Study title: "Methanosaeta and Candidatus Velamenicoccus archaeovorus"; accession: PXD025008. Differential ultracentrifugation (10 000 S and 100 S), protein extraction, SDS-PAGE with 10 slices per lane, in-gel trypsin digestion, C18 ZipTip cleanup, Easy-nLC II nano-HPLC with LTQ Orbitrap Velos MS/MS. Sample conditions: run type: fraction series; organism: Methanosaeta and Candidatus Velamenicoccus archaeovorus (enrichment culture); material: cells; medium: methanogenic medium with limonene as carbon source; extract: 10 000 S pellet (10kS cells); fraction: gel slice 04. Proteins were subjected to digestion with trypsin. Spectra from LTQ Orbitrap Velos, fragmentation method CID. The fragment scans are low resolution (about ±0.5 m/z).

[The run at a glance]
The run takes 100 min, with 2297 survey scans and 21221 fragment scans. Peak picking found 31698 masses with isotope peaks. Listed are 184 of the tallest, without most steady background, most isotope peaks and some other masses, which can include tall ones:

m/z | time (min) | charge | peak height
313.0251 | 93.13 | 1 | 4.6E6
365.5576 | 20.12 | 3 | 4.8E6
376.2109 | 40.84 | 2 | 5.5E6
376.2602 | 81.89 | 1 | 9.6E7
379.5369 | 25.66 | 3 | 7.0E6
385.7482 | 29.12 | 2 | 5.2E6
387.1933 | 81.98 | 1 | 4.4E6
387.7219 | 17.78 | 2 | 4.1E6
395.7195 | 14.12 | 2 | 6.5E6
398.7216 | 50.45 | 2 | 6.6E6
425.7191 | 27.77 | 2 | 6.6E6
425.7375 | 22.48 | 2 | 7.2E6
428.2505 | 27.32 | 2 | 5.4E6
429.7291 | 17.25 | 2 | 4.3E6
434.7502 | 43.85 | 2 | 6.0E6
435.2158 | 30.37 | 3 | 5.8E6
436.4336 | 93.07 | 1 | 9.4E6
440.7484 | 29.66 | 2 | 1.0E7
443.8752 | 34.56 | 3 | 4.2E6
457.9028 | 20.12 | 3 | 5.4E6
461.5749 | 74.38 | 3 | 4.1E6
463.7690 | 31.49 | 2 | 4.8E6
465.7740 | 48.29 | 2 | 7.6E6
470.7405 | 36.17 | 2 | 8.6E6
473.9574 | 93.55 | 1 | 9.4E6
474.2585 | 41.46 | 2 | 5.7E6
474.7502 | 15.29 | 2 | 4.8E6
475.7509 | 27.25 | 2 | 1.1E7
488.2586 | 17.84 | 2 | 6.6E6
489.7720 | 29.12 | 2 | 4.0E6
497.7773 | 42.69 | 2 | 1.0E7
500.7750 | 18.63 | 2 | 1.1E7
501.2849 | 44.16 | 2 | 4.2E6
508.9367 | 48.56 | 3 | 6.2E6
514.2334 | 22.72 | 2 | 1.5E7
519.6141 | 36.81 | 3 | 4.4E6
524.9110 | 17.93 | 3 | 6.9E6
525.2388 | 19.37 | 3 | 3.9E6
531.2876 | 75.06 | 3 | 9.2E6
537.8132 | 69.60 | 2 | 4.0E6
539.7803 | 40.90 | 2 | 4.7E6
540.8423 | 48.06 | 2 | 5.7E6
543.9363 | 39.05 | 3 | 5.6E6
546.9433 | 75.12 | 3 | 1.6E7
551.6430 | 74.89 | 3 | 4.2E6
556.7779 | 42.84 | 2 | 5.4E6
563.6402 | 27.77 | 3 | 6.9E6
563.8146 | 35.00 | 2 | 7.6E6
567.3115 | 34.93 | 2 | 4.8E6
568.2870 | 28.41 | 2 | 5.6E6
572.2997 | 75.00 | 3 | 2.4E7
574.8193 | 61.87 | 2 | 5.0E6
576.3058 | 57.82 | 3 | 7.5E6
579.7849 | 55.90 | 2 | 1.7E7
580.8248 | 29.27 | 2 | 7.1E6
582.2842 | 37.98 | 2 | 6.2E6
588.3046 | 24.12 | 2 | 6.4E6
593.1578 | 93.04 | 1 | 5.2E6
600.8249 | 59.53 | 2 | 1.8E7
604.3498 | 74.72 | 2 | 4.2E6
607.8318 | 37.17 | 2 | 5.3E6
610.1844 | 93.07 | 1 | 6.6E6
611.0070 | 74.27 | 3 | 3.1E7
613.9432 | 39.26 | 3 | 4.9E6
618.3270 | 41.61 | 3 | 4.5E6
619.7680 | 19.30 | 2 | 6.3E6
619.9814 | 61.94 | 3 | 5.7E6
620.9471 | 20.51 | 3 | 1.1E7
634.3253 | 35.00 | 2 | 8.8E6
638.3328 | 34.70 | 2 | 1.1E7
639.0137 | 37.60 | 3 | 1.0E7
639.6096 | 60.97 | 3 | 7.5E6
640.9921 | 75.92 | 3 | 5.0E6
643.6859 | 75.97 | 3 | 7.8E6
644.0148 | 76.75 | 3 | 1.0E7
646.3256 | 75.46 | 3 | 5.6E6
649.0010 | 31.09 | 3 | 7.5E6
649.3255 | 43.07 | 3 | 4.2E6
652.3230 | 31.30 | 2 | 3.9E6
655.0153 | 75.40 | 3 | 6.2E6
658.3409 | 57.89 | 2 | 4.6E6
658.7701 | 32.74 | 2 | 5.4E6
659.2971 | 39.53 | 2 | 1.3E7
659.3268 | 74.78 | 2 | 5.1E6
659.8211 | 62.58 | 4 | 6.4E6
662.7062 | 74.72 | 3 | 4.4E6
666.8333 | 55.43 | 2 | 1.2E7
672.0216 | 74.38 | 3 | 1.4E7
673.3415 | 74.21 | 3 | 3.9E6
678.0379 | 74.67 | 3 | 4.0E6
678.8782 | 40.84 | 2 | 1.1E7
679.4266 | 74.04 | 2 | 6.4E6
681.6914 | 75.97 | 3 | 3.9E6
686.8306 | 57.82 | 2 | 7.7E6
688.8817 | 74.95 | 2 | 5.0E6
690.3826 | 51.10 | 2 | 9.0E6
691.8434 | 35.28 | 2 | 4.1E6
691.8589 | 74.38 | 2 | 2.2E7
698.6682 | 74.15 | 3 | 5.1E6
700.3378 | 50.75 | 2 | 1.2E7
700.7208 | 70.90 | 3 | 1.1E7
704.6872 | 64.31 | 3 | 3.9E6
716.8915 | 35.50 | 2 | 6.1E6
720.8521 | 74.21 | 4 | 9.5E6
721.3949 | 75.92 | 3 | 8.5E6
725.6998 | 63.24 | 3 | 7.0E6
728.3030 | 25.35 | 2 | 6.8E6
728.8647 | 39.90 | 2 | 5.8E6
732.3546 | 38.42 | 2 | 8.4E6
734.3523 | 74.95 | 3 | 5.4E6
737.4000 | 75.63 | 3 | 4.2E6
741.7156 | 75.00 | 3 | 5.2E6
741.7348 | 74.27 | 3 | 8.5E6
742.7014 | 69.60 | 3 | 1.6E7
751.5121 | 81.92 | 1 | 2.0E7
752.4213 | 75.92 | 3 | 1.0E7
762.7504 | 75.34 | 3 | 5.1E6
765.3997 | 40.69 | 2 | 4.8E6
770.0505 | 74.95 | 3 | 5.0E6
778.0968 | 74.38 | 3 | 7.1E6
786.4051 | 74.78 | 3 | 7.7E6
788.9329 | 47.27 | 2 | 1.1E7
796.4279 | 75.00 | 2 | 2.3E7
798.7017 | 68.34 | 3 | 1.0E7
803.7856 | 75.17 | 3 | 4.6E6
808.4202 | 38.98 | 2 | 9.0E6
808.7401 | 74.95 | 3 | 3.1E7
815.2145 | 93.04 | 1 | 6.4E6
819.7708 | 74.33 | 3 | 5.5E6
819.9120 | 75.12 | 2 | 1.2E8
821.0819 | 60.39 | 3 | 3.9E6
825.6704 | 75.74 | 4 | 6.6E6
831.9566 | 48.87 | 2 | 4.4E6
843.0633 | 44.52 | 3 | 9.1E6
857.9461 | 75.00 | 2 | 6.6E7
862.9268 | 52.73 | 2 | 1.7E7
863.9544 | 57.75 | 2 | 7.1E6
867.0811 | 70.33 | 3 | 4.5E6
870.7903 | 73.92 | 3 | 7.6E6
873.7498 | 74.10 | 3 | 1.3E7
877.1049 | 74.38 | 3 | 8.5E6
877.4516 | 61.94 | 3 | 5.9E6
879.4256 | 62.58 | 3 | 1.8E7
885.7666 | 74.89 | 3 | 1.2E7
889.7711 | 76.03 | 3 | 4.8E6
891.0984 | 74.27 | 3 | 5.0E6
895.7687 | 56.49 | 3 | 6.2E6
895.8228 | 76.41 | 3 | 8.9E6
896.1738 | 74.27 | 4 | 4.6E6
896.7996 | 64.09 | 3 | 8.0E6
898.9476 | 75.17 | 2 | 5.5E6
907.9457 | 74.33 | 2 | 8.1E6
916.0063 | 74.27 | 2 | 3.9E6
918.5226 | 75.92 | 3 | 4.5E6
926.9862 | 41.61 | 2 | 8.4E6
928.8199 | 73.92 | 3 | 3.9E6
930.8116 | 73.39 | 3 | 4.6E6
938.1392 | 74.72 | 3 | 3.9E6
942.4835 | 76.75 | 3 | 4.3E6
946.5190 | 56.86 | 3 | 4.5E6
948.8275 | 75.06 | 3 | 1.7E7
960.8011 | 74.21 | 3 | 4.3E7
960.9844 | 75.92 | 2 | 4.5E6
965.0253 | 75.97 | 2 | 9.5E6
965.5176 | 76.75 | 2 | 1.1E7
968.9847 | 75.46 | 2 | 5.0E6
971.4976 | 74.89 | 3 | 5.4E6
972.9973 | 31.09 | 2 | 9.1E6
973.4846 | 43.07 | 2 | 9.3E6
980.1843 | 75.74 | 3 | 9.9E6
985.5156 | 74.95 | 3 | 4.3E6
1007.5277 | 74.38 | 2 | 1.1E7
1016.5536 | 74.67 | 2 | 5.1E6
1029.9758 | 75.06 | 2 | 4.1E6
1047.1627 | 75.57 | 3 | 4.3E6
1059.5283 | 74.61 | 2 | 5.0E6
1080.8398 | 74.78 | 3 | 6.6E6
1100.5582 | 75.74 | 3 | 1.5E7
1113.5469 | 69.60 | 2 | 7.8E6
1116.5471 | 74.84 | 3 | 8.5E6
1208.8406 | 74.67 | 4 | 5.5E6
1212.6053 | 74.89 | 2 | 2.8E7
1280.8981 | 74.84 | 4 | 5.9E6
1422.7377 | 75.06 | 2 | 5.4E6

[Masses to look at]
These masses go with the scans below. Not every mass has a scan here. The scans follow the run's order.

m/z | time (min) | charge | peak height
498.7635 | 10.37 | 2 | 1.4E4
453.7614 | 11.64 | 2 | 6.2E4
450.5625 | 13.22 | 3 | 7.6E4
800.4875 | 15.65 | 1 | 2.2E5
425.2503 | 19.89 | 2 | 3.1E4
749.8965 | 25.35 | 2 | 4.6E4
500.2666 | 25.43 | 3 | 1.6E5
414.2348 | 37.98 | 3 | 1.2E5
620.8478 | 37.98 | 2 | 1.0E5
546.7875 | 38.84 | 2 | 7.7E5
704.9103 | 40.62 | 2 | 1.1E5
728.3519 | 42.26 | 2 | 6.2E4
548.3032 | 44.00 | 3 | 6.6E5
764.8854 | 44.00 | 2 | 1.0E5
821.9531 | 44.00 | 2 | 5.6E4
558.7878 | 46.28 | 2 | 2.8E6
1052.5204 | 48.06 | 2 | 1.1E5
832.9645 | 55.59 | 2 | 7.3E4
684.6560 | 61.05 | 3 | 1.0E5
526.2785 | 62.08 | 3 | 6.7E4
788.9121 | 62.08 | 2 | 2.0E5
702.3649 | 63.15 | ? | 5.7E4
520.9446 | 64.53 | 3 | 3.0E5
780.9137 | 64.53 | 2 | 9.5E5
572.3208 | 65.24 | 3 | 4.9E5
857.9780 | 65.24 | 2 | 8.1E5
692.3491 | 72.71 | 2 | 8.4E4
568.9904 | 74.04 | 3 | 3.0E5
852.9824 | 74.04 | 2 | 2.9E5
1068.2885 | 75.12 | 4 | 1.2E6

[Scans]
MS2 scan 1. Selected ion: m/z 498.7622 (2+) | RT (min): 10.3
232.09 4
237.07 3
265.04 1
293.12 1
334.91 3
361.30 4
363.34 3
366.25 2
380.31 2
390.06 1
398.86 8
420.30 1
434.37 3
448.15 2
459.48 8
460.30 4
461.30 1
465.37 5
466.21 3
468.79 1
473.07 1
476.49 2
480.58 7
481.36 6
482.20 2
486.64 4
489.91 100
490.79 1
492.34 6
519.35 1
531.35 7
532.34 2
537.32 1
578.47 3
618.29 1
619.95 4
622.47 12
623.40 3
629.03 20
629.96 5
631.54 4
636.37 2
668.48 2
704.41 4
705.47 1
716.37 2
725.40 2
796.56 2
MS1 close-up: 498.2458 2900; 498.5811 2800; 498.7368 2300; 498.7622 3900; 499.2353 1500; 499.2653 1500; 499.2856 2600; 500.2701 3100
Sequences that fit: {"EAAGHAVSVR": "98%"}
What each peak is: p-H2O++ 489.91, y8++ 398.86, y5 531.35, y3 361.30, y9++ 434.37, y6++ 334.91, y7++ 363.34, y7 725.40, y5 13C 532.34

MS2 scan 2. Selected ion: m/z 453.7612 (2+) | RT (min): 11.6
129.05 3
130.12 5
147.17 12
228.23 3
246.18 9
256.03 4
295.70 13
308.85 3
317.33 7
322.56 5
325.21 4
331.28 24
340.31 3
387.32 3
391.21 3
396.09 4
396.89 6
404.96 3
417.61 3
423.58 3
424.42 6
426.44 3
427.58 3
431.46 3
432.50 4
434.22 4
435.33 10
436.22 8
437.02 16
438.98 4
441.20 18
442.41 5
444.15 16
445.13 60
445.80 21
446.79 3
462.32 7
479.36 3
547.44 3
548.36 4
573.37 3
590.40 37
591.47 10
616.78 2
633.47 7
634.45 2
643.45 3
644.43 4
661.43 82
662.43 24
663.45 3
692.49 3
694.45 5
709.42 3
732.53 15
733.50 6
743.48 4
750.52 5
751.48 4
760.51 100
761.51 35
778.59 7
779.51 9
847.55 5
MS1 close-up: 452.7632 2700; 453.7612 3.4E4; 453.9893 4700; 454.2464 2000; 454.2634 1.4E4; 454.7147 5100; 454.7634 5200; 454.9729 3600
Sequences that fit: {"RSFAQAVK": "99%"}
What each peak is: b7 760.51, b6 661.43, p-H2O++ 445.13, b5 590.40, b7 13C 761.51, b6++ 331.28, b6 13C 662.43, a7 or y7-H2O 732.53, b5++ 295.70, y1 147.17, b5 13C 591.47, y2 246.18, y3 317.33, b4 462.32, y7 750.52, y1-NH3 130.12, b6-NH3 644.43, b7-NH3 743.48, b3 391.21, y2-H2O 228.23, b5-NH3 573.37, b6-H2O 643.45

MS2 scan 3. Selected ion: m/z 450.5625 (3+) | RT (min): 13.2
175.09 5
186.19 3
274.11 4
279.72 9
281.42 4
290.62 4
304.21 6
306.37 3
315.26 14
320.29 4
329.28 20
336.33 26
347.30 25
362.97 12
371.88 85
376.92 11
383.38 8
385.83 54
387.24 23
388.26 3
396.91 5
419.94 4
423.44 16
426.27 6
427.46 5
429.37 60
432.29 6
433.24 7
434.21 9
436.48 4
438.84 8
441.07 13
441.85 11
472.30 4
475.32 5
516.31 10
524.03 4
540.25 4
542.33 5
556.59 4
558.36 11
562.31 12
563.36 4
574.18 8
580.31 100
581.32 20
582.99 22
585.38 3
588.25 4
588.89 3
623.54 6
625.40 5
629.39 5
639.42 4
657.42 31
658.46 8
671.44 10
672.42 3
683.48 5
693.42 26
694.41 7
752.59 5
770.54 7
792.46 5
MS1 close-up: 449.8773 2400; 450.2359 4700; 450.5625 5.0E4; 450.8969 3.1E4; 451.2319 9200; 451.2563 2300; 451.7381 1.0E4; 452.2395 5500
Sequences that fit: {"GKKEDVIEM(ox)ER": "99%"}
What each peak is: y4 580.31, b7++ 385.83, b6 657.42, y5 693.42, y5++ 347.30, y9++ 582.99, y4 13C 581.32, b6++ 329.28, y4-H2O 562.31, b5 558.36, b7-H2O++ 376.92, y3-NH3 434.21, b5++ 279.72, b6 13C 658.46, b7 770.54, y3-H2O 433.24, y5 13C 694.41, y2 304.21, y1 175.09, y6 792.46, y6++ 396.91, b2 186.19

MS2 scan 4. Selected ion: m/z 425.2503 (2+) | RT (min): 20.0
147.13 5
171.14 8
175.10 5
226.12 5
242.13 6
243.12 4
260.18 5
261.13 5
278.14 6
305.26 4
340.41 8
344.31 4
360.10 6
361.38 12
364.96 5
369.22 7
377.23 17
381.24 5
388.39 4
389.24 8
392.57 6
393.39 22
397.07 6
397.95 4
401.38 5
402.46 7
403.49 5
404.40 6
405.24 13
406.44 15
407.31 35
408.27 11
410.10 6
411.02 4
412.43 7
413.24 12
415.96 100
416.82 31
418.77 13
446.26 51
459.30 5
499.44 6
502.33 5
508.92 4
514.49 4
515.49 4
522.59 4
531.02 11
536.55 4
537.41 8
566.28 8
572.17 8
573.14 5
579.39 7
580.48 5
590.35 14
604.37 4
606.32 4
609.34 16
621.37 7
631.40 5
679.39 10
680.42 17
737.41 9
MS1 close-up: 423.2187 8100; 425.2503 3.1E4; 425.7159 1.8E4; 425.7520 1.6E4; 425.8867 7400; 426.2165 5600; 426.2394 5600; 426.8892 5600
Sequences that fit: not identified

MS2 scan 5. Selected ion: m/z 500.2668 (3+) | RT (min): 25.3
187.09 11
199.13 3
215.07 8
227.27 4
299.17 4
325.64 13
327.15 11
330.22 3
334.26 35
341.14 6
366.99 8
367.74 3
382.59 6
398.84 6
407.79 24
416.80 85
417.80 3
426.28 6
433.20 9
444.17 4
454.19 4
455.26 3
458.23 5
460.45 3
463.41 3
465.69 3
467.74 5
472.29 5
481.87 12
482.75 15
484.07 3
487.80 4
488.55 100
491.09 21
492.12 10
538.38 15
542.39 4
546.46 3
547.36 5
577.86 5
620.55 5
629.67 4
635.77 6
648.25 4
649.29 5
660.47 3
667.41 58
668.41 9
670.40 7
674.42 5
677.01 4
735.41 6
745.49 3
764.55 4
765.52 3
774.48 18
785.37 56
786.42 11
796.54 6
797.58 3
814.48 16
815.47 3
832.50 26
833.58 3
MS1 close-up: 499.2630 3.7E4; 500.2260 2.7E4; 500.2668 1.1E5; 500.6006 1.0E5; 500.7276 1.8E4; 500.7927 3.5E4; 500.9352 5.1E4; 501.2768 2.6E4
Sequences that fit: {"RGLPNEPSTSEALK": "99%"}
What each peak is: y8++ 416.80, b6 667.41, b6++ 334.26, y8 832.50, y8-H2O++ 407.79, y8-H2O 814.48, b5 or y10++ 538.38, b3 327.15, b6 13C 668.41, b8++ 426.28, y7 735.41, y5 547.36, b7 764.55, y8 13C 833.58, y8-H2O 13C 815.47, y4 460.45

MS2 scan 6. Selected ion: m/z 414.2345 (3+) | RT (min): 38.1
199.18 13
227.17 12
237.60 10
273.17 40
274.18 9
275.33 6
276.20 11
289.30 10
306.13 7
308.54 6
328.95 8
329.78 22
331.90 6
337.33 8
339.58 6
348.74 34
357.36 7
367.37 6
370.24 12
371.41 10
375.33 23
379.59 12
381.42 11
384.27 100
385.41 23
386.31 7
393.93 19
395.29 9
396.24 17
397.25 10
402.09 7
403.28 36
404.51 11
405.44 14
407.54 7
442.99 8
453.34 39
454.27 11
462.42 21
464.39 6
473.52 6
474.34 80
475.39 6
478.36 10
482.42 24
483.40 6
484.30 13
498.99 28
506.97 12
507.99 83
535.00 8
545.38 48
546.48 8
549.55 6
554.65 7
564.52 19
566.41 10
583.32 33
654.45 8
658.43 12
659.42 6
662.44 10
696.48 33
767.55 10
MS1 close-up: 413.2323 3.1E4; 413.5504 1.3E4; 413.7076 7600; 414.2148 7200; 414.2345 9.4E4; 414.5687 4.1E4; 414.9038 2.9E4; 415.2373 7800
Sequences that fit: {"DKLPELAAEVR": "99%"}
What each peak is: b7++ 384.27, y4 474.34, y5 545.38, y5++ 273.17, y3 403.28, b6++ 348.74, b5 583.32, b6 696.48, y6++ 329.78, b9++ 484.30, b2-NH3 227.17, y6 658.43, b7 767.55, y8++ 442.99, y5 13C 546.48, b3 357.36, y6 13C 659.42

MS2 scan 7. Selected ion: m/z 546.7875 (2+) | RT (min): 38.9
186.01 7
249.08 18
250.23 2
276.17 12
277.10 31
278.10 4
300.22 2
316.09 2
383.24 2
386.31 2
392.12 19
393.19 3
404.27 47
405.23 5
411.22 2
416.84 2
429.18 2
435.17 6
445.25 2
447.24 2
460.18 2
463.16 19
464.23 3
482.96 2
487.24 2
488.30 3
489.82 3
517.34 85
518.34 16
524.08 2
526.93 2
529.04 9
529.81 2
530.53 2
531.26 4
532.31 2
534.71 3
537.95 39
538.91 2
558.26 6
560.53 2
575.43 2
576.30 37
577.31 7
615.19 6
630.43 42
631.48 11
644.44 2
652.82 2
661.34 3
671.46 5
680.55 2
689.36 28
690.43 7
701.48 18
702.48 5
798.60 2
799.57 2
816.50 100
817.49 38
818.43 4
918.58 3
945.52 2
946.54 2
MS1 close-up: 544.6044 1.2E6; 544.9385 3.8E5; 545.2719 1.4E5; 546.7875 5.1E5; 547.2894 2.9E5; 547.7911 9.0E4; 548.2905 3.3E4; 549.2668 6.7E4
Sequences that fit: {"FEDALIQTR": "99%"}
What each peak is: y7 816.50, y4 517.34, y3 404.27, y5 630.43, p-H2O++ 537.95, b5 576.30, b2 277.10, b6 689.36, b4 463.16, b3 392.12, a2 249.08, y6 701.48, y4 13C 518.34, y2 276.17, y5 13C 631.48, b5 13C 577.31, b6 13C 690.43, a4 435.17, b5-H2O 558.26, y3 13C 405.23, y6 13C 702.48, b6-H2O 671.46, a6 661.34, b4 13C 464.23, b8 918.58, b3 13C 393.19, b4-H2O 445.25

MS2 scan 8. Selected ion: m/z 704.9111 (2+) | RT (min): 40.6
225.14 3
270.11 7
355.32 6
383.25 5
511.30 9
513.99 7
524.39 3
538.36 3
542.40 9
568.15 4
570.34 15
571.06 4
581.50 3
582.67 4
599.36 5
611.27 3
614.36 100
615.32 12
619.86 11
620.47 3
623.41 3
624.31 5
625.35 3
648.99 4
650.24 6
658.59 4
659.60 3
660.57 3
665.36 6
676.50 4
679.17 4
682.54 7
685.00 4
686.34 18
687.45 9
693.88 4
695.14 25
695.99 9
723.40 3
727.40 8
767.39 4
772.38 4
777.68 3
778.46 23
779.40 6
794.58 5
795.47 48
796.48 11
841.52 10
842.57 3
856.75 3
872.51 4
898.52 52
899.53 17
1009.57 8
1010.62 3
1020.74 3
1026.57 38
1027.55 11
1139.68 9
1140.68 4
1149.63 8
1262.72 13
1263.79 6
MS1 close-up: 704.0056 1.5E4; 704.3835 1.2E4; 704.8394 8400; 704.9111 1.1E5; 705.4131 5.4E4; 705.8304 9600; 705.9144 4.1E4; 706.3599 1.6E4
Sequences that fit: {"VAVIQGNIPQEIK": "99%"}
What each peak is: y5 614.36, y8 898.52, b8 795.47, y9 1026.57, b8-NH3 778.46, y8 13C 899.53, y10++ 570.34, b12 1262.72, y5 13C 615.32, y9 13C 1027.55, b8 13C 796.48, y11++ 619.86, y7 841.52, y10 1139.68, b5 511.30, y9-NH3 1009.57, y6 727.40, b11 1149.63, b3 270.11, b7 682.54, b8-NH3 13C 779.40, b7-NH3 665.36, b12 13C 1263.79, a4 355.32, b4 383.25, y10 13C 1140.68, y7 13C 842.57, y9-NH3 13C 1010.62

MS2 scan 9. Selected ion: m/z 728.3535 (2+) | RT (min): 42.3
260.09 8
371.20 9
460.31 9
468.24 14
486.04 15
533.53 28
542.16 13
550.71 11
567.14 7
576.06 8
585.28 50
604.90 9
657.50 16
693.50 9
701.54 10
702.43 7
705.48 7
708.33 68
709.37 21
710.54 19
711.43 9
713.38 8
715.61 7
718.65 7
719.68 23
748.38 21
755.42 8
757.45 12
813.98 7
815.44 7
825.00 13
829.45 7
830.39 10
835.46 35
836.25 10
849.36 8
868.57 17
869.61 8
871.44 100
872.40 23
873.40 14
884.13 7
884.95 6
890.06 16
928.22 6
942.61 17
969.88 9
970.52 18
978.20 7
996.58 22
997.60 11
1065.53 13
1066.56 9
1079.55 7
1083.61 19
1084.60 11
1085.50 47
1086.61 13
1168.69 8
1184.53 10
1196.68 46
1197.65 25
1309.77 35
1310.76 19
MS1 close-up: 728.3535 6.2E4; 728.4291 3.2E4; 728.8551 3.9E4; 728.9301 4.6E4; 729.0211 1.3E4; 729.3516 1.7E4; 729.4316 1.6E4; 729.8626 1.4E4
Sequences that fit: {"GDVVDVYPAYTEK": "99%"}
What each peak is: y7 871.44, y6 708.33, b6 585.28, y9 1085.50, b12 1309.77, y7 13C 872.40, b7 748.38, y6 13C 709.37, b12 13C 1310.76, y8 970.52, y8++ or b5 486.04, b5-H2O 468.24, y9 13C 1086.61, y10 1184.53, b4 371.20, b6-H2O 567.14, b10 1079.55

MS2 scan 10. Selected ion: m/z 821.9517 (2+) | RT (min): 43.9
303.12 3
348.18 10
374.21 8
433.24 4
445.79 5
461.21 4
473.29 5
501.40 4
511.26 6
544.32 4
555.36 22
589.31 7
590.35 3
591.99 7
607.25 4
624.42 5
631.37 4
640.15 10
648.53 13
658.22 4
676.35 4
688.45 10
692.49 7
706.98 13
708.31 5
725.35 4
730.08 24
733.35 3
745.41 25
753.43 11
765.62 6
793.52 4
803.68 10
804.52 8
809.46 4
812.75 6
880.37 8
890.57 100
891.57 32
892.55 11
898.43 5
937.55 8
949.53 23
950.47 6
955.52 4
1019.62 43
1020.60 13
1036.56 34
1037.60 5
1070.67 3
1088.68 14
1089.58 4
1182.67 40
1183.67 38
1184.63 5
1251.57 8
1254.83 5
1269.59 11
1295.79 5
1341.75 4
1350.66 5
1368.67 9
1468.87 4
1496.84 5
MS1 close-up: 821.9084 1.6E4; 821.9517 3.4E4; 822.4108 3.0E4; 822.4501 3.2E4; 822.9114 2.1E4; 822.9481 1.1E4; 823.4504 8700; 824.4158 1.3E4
Sequences that fit: {"IAYLYEPTHPAVLR": "99%"}
What each peak is: y8 890.57, y9 1019.62, y10 1182.67, y8 13C 891.57, y12++ 730.08, y5 555.36, b9 1088.68, y9 13C 1020.60, y11++ 648.53, b6 753.43, b3 348.18, y10++ 591.99, y6 692.49, y13++ 765.62, b5 624.42, y8++ 445.79, y11 1295.79, a6 725.35, b9 13C 1089.58, b4 461.21, y7 793.52, b13 1468.87, a4 433.24, b9-H2O 1070.67

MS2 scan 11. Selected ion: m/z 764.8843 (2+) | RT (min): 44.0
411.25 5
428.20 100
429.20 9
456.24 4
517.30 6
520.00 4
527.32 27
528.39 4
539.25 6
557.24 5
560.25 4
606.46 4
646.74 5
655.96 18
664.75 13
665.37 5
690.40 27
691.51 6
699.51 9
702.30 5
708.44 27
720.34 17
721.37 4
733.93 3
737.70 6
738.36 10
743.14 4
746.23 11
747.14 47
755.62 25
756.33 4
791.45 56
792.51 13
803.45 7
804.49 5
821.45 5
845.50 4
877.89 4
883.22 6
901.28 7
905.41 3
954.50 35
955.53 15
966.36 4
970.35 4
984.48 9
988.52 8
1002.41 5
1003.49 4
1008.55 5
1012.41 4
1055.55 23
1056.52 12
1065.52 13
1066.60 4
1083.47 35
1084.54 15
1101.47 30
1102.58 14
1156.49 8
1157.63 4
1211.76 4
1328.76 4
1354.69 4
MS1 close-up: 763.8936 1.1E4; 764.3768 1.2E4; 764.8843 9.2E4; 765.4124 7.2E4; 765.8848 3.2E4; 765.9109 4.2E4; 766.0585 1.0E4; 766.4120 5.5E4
Sequences that fit: none found

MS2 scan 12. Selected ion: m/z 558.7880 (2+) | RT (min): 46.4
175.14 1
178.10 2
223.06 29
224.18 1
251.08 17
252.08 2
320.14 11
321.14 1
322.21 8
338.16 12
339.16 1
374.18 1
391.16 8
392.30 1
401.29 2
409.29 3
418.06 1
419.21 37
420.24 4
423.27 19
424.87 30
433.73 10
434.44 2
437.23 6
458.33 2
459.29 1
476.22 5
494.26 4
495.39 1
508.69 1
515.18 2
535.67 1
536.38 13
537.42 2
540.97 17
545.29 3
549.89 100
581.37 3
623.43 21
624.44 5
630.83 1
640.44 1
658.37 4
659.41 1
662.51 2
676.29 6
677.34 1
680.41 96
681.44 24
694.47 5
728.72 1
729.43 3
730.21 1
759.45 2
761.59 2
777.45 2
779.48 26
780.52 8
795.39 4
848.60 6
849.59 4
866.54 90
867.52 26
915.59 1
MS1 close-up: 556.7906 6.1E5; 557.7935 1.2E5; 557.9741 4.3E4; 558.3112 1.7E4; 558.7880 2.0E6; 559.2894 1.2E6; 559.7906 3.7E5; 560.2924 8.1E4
Sequences that fit: {"SYSVGSITFR": "99%"}
What each peak is: p-H2O++ 549.89, y6 680.41, y8 866.54, b4-H2O 419.21, y8-H2O++ 424.87, a2 223.06, y7 779.48, y8 13C 867.52, y6 13C 681.44, y5 623.43, y3 423.27, b2 251.08, y4 536.38, b3 338.16, b3-H2O 320.14, y8++ 433.73, y2 322.21, y7 13C 780.52, b4 437.23, y8-H2O 848.60, b7-H2O 676.29, b5-H2O 476.22, y5 13C 624.44, b7 694.47, b5 494.26, y8-H2O 13C 849.59, b8 795.39, b6 581.37, a4 409.29, b8-H2O 777.45, y6-H2O 662.51, y4 13C 537.42, b7-H2O 13C 677.34, b5 13C 495.39

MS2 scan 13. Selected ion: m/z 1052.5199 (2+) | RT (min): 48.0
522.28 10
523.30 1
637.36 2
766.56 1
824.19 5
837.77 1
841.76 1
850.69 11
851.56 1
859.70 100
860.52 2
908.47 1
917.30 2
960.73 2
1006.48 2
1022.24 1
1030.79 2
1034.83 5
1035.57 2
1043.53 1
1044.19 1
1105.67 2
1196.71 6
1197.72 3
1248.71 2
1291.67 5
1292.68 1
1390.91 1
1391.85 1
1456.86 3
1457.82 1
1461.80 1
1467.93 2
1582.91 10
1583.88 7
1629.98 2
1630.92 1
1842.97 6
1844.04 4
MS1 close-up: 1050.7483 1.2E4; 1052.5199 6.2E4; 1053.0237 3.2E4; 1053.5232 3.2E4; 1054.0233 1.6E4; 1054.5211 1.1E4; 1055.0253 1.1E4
Sequences that fit: no peptide assigned

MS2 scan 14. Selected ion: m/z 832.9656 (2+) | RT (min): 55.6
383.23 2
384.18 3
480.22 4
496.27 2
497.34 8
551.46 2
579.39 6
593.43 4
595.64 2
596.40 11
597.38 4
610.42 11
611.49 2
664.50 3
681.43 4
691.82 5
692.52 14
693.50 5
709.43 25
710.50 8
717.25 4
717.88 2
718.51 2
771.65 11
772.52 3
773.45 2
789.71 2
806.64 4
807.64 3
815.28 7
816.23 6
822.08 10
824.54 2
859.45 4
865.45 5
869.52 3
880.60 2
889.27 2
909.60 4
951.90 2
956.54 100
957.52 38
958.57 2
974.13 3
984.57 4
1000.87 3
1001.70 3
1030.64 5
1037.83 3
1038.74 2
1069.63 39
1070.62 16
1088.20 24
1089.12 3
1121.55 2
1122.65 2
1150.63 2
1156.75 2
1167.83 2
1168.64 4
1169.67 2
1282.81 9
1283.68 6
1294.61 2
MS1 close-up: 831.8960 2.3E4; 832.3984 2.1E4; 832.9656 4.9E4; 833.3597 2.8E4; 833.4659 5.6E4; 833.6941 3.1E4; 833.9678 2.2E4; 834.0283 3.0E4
Sequences that fit: {"IVAVNVLPSPEEIER": "99%"}
What each peak is: y8 956.54, y9 1069.63, y8 13C 957.52, b7 709.43, y9 13C 1070.62, b7-NH3 692.52, b6 596.40, y11 1282.81, b5 497.34, b7 13C 710.50, b6-NH3 579.39, y11 13C 1283.68, b7-NH3 13C 693.50, y10 1168.64, y7 859.45, b5-NH3 480.22, b8 806.64, b6 13C 597.38, y10 13C 1169.67, y10-H2O 1150.63

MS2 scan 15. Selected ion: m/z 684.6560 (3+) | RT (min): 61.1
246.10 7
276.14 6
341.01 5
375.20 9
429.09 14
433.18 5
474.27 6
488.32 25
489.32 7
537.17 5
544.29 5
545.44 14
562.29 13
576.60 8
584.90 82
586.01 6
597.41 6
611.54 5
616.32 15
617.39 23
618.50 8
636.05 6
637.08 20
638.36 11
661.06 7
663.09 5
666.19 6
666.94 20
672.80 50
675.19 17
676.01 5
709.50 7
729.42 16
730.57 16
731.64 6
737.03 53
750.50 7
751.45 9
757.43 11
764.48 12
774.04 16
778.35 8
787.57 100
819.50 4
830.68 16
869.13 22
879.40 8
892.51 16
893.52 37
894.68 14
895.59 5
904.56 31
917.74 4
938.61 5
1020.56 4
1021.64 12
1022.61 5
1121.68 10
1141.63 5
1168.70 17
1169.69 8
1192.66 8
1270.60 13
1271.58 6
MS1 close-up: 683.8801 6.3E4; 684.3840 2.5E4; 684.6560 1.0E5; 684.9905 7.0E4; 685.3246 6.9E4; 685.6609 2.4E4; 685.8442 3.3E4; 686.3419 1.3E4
Sequences that fit: {"EDAYTSIHIEEFELEAR": "99%"}
What each peak is: y13++ 787.57, y12++ 737.03, y7 893.52, y15++ 904.56, y4 488.32, y5 617.39, y14++ 869.13, y10++ 637.08, b13-H2O++ 774.04, b14-H2O++ 830.68, y7 13C 894.68, b5-H2O 562.29, b11-H2O 1270.60, y6 764.48, y3 375.20, y5 13C 618.50, y2 246.10, y4 13C 489.32, b12-H2O++ 709.50, b11-H2O 13C 1271.58, b10-H2O 1141.63

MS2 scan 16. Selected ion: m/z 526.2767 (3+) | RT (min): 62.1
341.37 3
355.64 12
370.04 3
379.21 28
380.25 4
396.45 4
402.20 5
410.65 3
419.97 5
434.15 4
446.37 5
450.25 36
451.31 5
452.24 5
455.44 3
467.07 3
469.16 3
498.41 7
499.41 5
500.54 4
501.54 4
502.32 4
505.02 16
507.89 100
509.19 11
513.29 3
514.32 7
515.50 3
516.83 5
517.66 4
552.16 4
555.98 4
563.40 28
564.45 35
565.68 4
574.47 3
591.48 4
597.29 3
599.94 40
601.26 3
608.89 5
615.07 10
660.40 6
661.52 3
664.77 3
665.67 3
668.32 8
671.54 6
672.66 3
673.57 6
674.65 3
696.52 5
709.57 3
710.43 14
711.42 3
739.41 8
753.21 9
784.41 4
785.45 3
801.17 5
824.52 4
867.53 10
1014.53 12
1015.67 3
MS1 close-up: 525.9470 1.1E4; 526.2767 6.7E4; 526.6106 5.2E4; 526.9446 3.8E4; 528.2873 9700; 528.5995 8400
Sequences that fit: {"LPGALSEAQM(ox)LAFGR": "99%"}
What each peak is: b10++ 507.89, b12++ 599.94, y4 450.25, b11++ 564.45, y5 or y10++ 563.40, y3 379.21, y6 710.43, b10 1014.53, y6++ 355.64, b9 867.53, b8 739.41, b7 668.32, b5 452.24, y4 13C 451.31, y3 13C 380.25, b10 13C 1015.67, y6 13C 711.42

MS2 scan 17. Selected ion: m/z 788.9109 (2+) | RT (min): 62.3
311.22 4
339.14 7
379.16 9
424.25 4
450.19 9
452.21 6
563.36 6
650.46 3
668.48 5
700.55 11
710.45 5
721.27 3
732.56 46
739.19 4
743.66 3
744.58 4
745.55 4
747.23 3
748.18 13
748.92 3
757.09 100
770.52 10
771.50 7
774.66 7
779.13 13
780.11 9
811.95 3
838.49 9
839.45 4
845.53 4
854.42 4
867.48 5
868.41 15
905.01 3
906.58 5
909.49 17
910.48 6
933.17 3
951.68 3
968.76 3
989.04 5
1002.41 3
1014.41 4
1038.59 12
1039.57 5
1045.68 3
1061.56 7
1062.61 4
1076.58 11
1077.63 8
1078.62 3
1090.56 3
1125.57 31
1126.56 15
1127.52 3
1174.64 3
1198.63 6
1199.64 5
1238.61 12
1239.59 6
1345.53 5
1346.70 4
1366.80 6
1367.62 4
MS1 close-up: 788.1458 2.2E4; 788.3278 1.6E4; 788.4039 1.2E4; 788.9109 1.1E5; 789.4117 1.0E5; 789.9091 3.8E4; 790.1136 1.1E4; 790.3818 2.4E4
Same neutral mass as scan 16, in a different charge state and at about the same time. The peaks in common include scan 16's b5, b7, b9, b10, y3, y4 and y6.
Sequences that fit: {"LPGALSEAQM(ox)LAFGR": "99%"}
What each peak is: y14++ 732.56, y10 1125.57, y8 909.49, y10 13C 1126.56, y11 1238.61, y9 1038.59, y7 838.49, y3 379.16, y4 450.19, b4 339.14, b5 452.21, y11 13C 1239.59, y13 1366.80, b12 1198.63, y8 13C 910.48, y5 563.36, y6 710.45, b7 668.48, y9 13C 1039.57, b12 13C 1199.64, b9 867.48, a5 424.25, b10 1014.41, a4 311.22, y13 13C 1367.62, b8-H2O 721.27, b7-H2O 650.46

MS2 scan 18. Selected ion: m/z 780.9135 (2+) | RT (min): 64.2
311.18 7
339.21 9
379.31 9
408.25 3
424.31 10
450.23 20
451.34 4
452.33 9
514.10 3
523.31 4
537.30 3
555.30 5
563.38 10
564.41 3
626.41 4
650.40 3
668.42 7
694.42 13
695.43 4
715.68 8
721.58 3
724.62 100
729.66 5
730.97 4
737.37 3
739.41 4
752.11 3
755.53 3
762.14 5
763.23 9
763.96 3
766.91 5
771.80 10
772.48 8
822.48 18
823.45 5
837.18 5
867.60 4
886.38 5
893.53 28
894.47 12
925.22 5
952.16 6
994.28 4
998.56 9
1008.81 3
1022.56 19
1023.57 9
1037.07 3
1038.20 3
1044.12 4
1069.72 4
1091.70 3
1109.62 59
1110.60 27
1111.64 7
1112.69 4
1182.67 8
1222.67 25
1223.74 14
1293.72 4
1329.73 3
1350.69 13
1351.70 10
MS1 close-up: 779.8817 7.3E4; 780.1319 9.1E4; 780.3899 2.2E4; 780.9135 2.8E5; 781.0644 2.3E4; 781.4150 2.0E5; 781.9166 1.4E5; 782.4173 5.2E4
Compared with scan 17, this peptide measures about 15.99 Da lighter. The peaks in common include scan 17's b4, b5, b7, b9, y3, y4 and y5. Shifted by that mass: scan 17's b10 to 998.56, b12 to 1182.67, y6 to 694.42, y7 to 822.48, y8 to 893.53.
Sequences that fit: {"LPGALSEAQMLAFGR": "99%"}
What each peak is: y14++ 724.62, y10 1109.62, y8 893.53, y10 13C 1110.60, y11 1222.67, y4 450.23, y9 1022.56, y7 822.48, y11 13C 1223.74, y13 1350.69, y6 694.42, y8 13C 894.47, y5 563.38, a5 424.31, y13 13C 1351.70, p-H2O++ 771.80, b4 339.21, b5 452.33, y3 379.31, b10 998.56, y9 13C 1023.57, b12 1182.67, b11 1111.64, a4 311.18, b7 668.42, y7 13C 823.45, y10++ 555.30, b8 739.41, y6 13C 695.43, b11 13C 1112.69, y4 13C 451.34, b9 867.60, y12 1293.72, b7-H2O 650.40, b13 1329.73, y5 13C 564.41

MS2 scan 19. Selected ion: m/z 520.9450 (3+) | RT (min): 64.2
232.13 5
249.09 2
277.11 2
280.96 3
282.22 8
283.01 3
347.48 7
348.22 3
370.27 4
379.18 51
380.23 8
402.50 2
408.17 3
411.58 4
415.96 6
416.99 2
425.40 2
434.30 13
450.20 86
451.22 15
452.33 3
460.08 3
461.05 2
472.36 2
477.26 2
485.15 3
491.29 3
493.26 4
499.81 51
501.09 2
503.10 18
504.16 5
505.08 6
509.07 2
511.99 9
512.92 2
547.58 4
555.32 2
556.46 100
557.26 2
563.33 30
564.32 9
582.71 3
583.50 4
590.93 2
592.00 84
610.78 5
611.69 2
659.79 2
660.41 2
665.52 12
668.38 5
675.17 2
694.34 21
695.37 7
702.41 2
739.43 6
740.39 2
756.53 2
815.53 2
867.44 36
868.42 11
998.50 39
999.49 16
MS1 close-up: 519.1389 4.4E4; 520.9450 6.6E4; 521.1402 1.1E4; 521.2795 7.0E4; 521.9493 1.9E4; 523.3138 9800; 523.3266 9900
The same neutral mass as scan 18, in a different charge state and at about the same time. Shared peaks include scan 18's b8, b9, b10, y3, y4, y5, y6 and y10++.
Sequences that fit: {"LPGALSEAQMLAFGR": "99%"}
What each peak is: b11++ 556.46, y4 450.20, b12++ 592.00, y3 379.18, b10++ 499.81, b10 998.50, b9 867.44, y5 563.33, y6 694.34, y9-H2O++ or y9-NH3++ 503.10, b10 13C 999.49, y4 13C 451.22, b5-H2O or b9++ 434.30, b13++ 665.52, b9 13C 868.42, y5 13C 564.32, y9++ 511.99, y3 13C 380.23, y6 13C 695.37, b8 739.43, y2 232.13, b7 668.38, b8++ 370.27, b8 13C 740.39, y10++ 555.32

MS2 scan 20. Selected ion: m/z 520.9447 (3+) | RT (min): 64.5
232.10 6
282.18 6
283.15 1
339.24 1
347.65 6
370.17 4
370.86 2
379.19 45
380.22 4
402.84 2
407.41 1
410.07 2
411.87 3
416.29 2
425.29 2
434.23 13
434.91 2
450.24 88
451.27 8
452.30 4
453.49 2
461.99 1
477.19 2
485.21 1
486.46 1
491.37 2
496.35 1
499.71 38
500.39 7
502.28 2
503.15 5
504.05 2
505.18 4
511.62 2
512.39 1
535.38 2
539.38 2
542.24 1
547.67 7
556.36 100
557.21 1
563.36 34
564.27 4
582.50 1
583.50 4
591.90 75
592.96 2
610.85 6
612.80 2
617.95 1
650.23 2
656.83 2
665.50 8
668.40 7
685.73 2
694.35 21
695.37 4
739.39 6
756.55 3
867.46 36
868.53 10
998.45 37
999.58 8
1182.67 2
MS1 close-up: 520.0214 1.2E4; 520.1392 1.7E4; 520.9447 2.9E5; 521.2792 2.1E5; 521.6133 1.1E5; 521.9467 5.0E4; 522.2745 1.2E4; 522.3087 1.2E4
The same neutral mass as scan 18, in a different charge state and at about the same time. Shared peaks include scan 18's b7, b8, b9, b10, y3, y4, y5 and y6.
Sequences that fit: {"LPGALSEAQMLAFGR": "99%"}
What each peak is: b11++ 556.36, y4 450.24, b12++ 591.90, y3 379.19, b10++ 499.71, b10 998.45, b9 867.46, y5 563.36, y6 694.35, b9++ or b5-H2O 434.23, b9 13C 868.53, b13++ 665.50, b10 13C 999.58, y4 13C 451.27, b7 668.40, y6++ 347.65, b8 739.39, y2 232.10, y5++ 282.18, y3 13C 380.22, b5 452.30, y6 13C 695.37, y5 13C 564.27, b8++ 370.17, y7++ 411.87, y9++ 511.62

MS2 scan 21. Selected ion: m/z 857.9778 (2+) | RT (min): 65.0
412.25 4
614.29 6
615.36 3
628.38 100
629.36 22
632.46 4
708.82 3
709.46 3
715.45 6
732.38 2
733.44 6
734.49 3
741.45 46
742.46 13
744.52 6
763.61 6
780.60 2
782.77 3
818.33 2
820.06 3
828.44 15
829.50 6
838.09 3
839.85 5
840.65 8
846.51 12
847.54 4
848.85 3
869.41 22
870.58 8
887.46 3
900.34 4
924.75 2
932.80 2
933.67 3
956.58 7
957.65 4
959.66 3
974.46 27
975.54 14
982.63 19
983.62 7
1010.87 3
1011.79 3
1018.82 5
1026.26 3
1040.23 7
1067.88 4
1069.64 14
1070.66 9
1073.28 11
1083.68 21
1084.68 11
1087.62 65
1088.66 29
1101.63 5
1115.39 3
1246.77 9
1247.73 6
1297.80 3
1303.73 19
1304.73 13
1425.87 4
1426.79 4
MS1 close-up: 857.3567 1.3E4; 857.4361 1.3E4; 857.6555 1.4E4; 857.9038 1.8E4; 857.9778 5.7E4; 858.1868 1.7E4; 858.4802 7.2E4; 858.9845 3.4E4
Sequences that fit: {"GVAALGYTLQLPLQDR": "99%"}
What each peak is: y5 628.38, b11 1087.62, y6 741.45, b11 13C 1088.66, b10 974.46, y5 13C 629.36, y7 869.41, y9 1083.68, y8 982.63, y11 1303.73, b9-H2O 828.44, b10 13C 975.54, b11-H2O 1069.64, y11 13C 1304.73, y6 13C 742.46, b9 846.51, y9 13C 1084.68, y10 1246.77, y7 13C 870.58, b10-H2O 956.58, y8 13C 983.62, b8 733.44, b8-H2O 715.45, y10 13C 1247.73, y13++ 744.52, b7-H2O 614.29, b7 632.46, b14 1425.87, b5 412.25, b9 13C 847.54, b14 13C 1426.79, b8 13C 734.49, b13 1297.80

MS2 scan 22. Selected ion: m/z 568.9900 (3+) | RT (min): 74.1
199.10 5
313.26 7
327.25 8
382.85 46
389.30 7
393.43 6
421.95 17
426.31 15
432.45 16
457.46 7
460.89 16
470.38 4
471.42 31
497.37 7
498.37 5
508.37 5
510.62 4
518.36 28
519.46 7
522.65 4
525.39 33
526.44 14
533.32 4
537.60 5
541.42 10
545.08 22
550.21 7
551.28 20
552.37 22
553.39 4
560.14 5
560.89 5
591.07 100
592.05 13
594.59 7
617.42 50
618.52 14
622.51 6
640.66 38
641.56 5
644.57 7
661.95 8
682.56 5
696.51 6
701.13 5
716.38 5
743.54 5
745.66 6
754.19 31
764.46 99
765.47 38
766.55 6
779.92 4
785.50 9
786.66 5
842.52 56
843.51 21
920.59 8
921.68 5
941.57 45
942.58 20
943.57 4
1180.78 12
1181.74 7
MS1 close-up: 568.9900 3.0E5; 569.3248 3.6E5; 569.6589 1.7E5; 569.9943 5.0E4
Sequences that fit: {"VVNIVPYGVFVELEK": "99%"}
What each peak is: y10++ 591.07, y6 764.46, b8 842.52, y5 617.42, y6++ 382.85, b9 941.57, y11++ 640.66, y6 13C 765.47, b5 525.39, y13++ 754.19, b9++ 471.42, y4 518.36, b10++ 545.08, b8 13C 843.51, b9 13C 942.58, b8++ 421.95, y8++ 460.89, y7++ 432.45, b4 426.31, y5 13C 618.52, b5 13C 526.44, y10 1180.78, b7 785.50, y8 920.59, y10 13C 1181.74, y3 389.30, y4 13C 519.46, b3 313.26, a5 497.37, b6 622.51, b7++ 393.43, b2 199.10, b5-NH3 508.37, b7 13C 786.66, y8 13C 921.68, y9-H2O++ 533.32, b14++ 779.92

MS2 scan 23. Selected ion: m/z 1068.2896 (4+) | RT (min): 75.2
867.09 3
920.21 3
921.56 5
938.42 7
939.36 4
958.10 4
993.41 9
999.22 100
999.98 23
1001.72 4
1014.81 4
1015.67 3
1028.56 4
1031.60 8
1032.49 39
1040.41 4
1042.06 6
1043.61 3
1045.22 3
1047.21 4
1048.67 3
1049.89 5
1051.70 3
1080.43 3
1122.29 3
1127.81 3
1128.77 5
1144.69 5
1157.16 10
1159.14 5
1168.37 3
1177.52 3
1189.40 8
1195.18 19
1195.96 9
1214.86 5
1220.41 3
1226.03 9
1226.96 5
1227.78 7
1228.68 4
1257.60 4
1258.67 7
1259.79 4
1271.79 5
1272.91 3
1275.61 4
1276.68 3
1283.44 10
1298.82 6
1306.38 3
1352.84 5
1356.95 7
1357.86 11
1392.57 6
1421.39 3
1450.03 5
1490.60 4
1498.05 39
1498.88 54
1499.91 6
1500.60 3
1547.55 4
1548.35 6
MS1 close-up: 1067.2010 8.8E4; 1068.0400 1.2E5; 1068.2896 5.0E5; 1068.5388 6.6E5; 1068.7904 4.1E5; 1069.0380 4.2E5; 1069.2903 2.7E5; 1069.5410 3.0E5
Sequences that fit: {"TLNEMVNSC(pam)IVPNAFDYQGLLSQNLEHIVHLESTAGLK via the M+1 peak": "75%"}
What each peak is: y27+++ 999.22, y27++ 1498.05, y23++ 1283.44, y22++ 1226.03, b11 1275.61, b11 13C 1276.68

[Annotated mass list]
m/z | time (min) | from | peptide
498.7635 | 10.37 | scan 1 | EAAGHAVSVR
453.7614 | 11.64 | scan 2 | RSFAQAVK
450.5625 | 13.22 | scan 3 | GKKEDVIEM(ox)ER
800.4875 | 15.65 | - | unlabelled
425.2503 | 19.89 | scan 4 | unlabelled
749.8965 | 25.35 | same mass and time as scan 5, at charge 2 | RGLPNEPSTSEALK
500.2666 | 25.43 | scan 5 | RGLPNEPSTSEALK
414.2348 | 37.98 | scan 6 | DKLPELAAEVR
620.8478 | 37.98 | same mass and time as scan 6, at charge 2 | DKLPELAAEVR
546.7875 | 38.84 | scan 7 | FEDALIQTR
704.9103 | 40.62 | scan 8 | VAVIQGNIPQEIK
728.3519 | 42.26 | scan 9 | GDVVDVYPAYTEK
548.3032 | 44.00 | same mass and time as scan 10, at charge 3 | IAYLYEPTHPAVLR
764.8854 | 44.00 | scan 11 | unlabelled
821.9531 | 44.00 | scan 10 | IAYLYEPTHPAVLR
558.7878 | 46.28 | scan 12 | SYSVGSITFR
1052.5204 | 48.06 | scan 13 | unlabelled
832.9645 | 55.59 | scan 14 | IVAVNVLPSPEEIER
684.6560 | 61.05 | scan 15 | EDAYTSIHIEEFELEAR
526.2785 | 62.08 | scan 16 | LPGALSEAQM(ox)LAFGR
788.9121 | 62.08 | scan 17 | LPGALSEAQM(ox)LAFGR
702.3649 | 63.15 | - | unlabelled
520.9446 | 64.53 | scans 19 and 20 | LPGALSEAQMLAFGR
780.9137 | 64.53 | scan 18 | LPGALSEAQMLAFGR
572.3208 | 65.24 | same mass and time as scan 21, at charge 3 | GVAALGYTLQLPLQDR
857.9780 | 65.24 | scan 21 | GVAALGYTLQLPLQDR
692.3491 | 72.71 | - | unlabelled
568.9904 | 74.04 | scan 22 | VVNIVPYGVFVELEK
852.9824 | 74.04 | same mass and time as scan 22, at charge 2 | VVNIVPYGVFVELEK
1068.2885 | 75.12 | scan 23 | TLNEMVNSC(pam)IVPNAFDYQGLLSQNLEHIVHLESTAGLK via the M+1 peak (uncertain)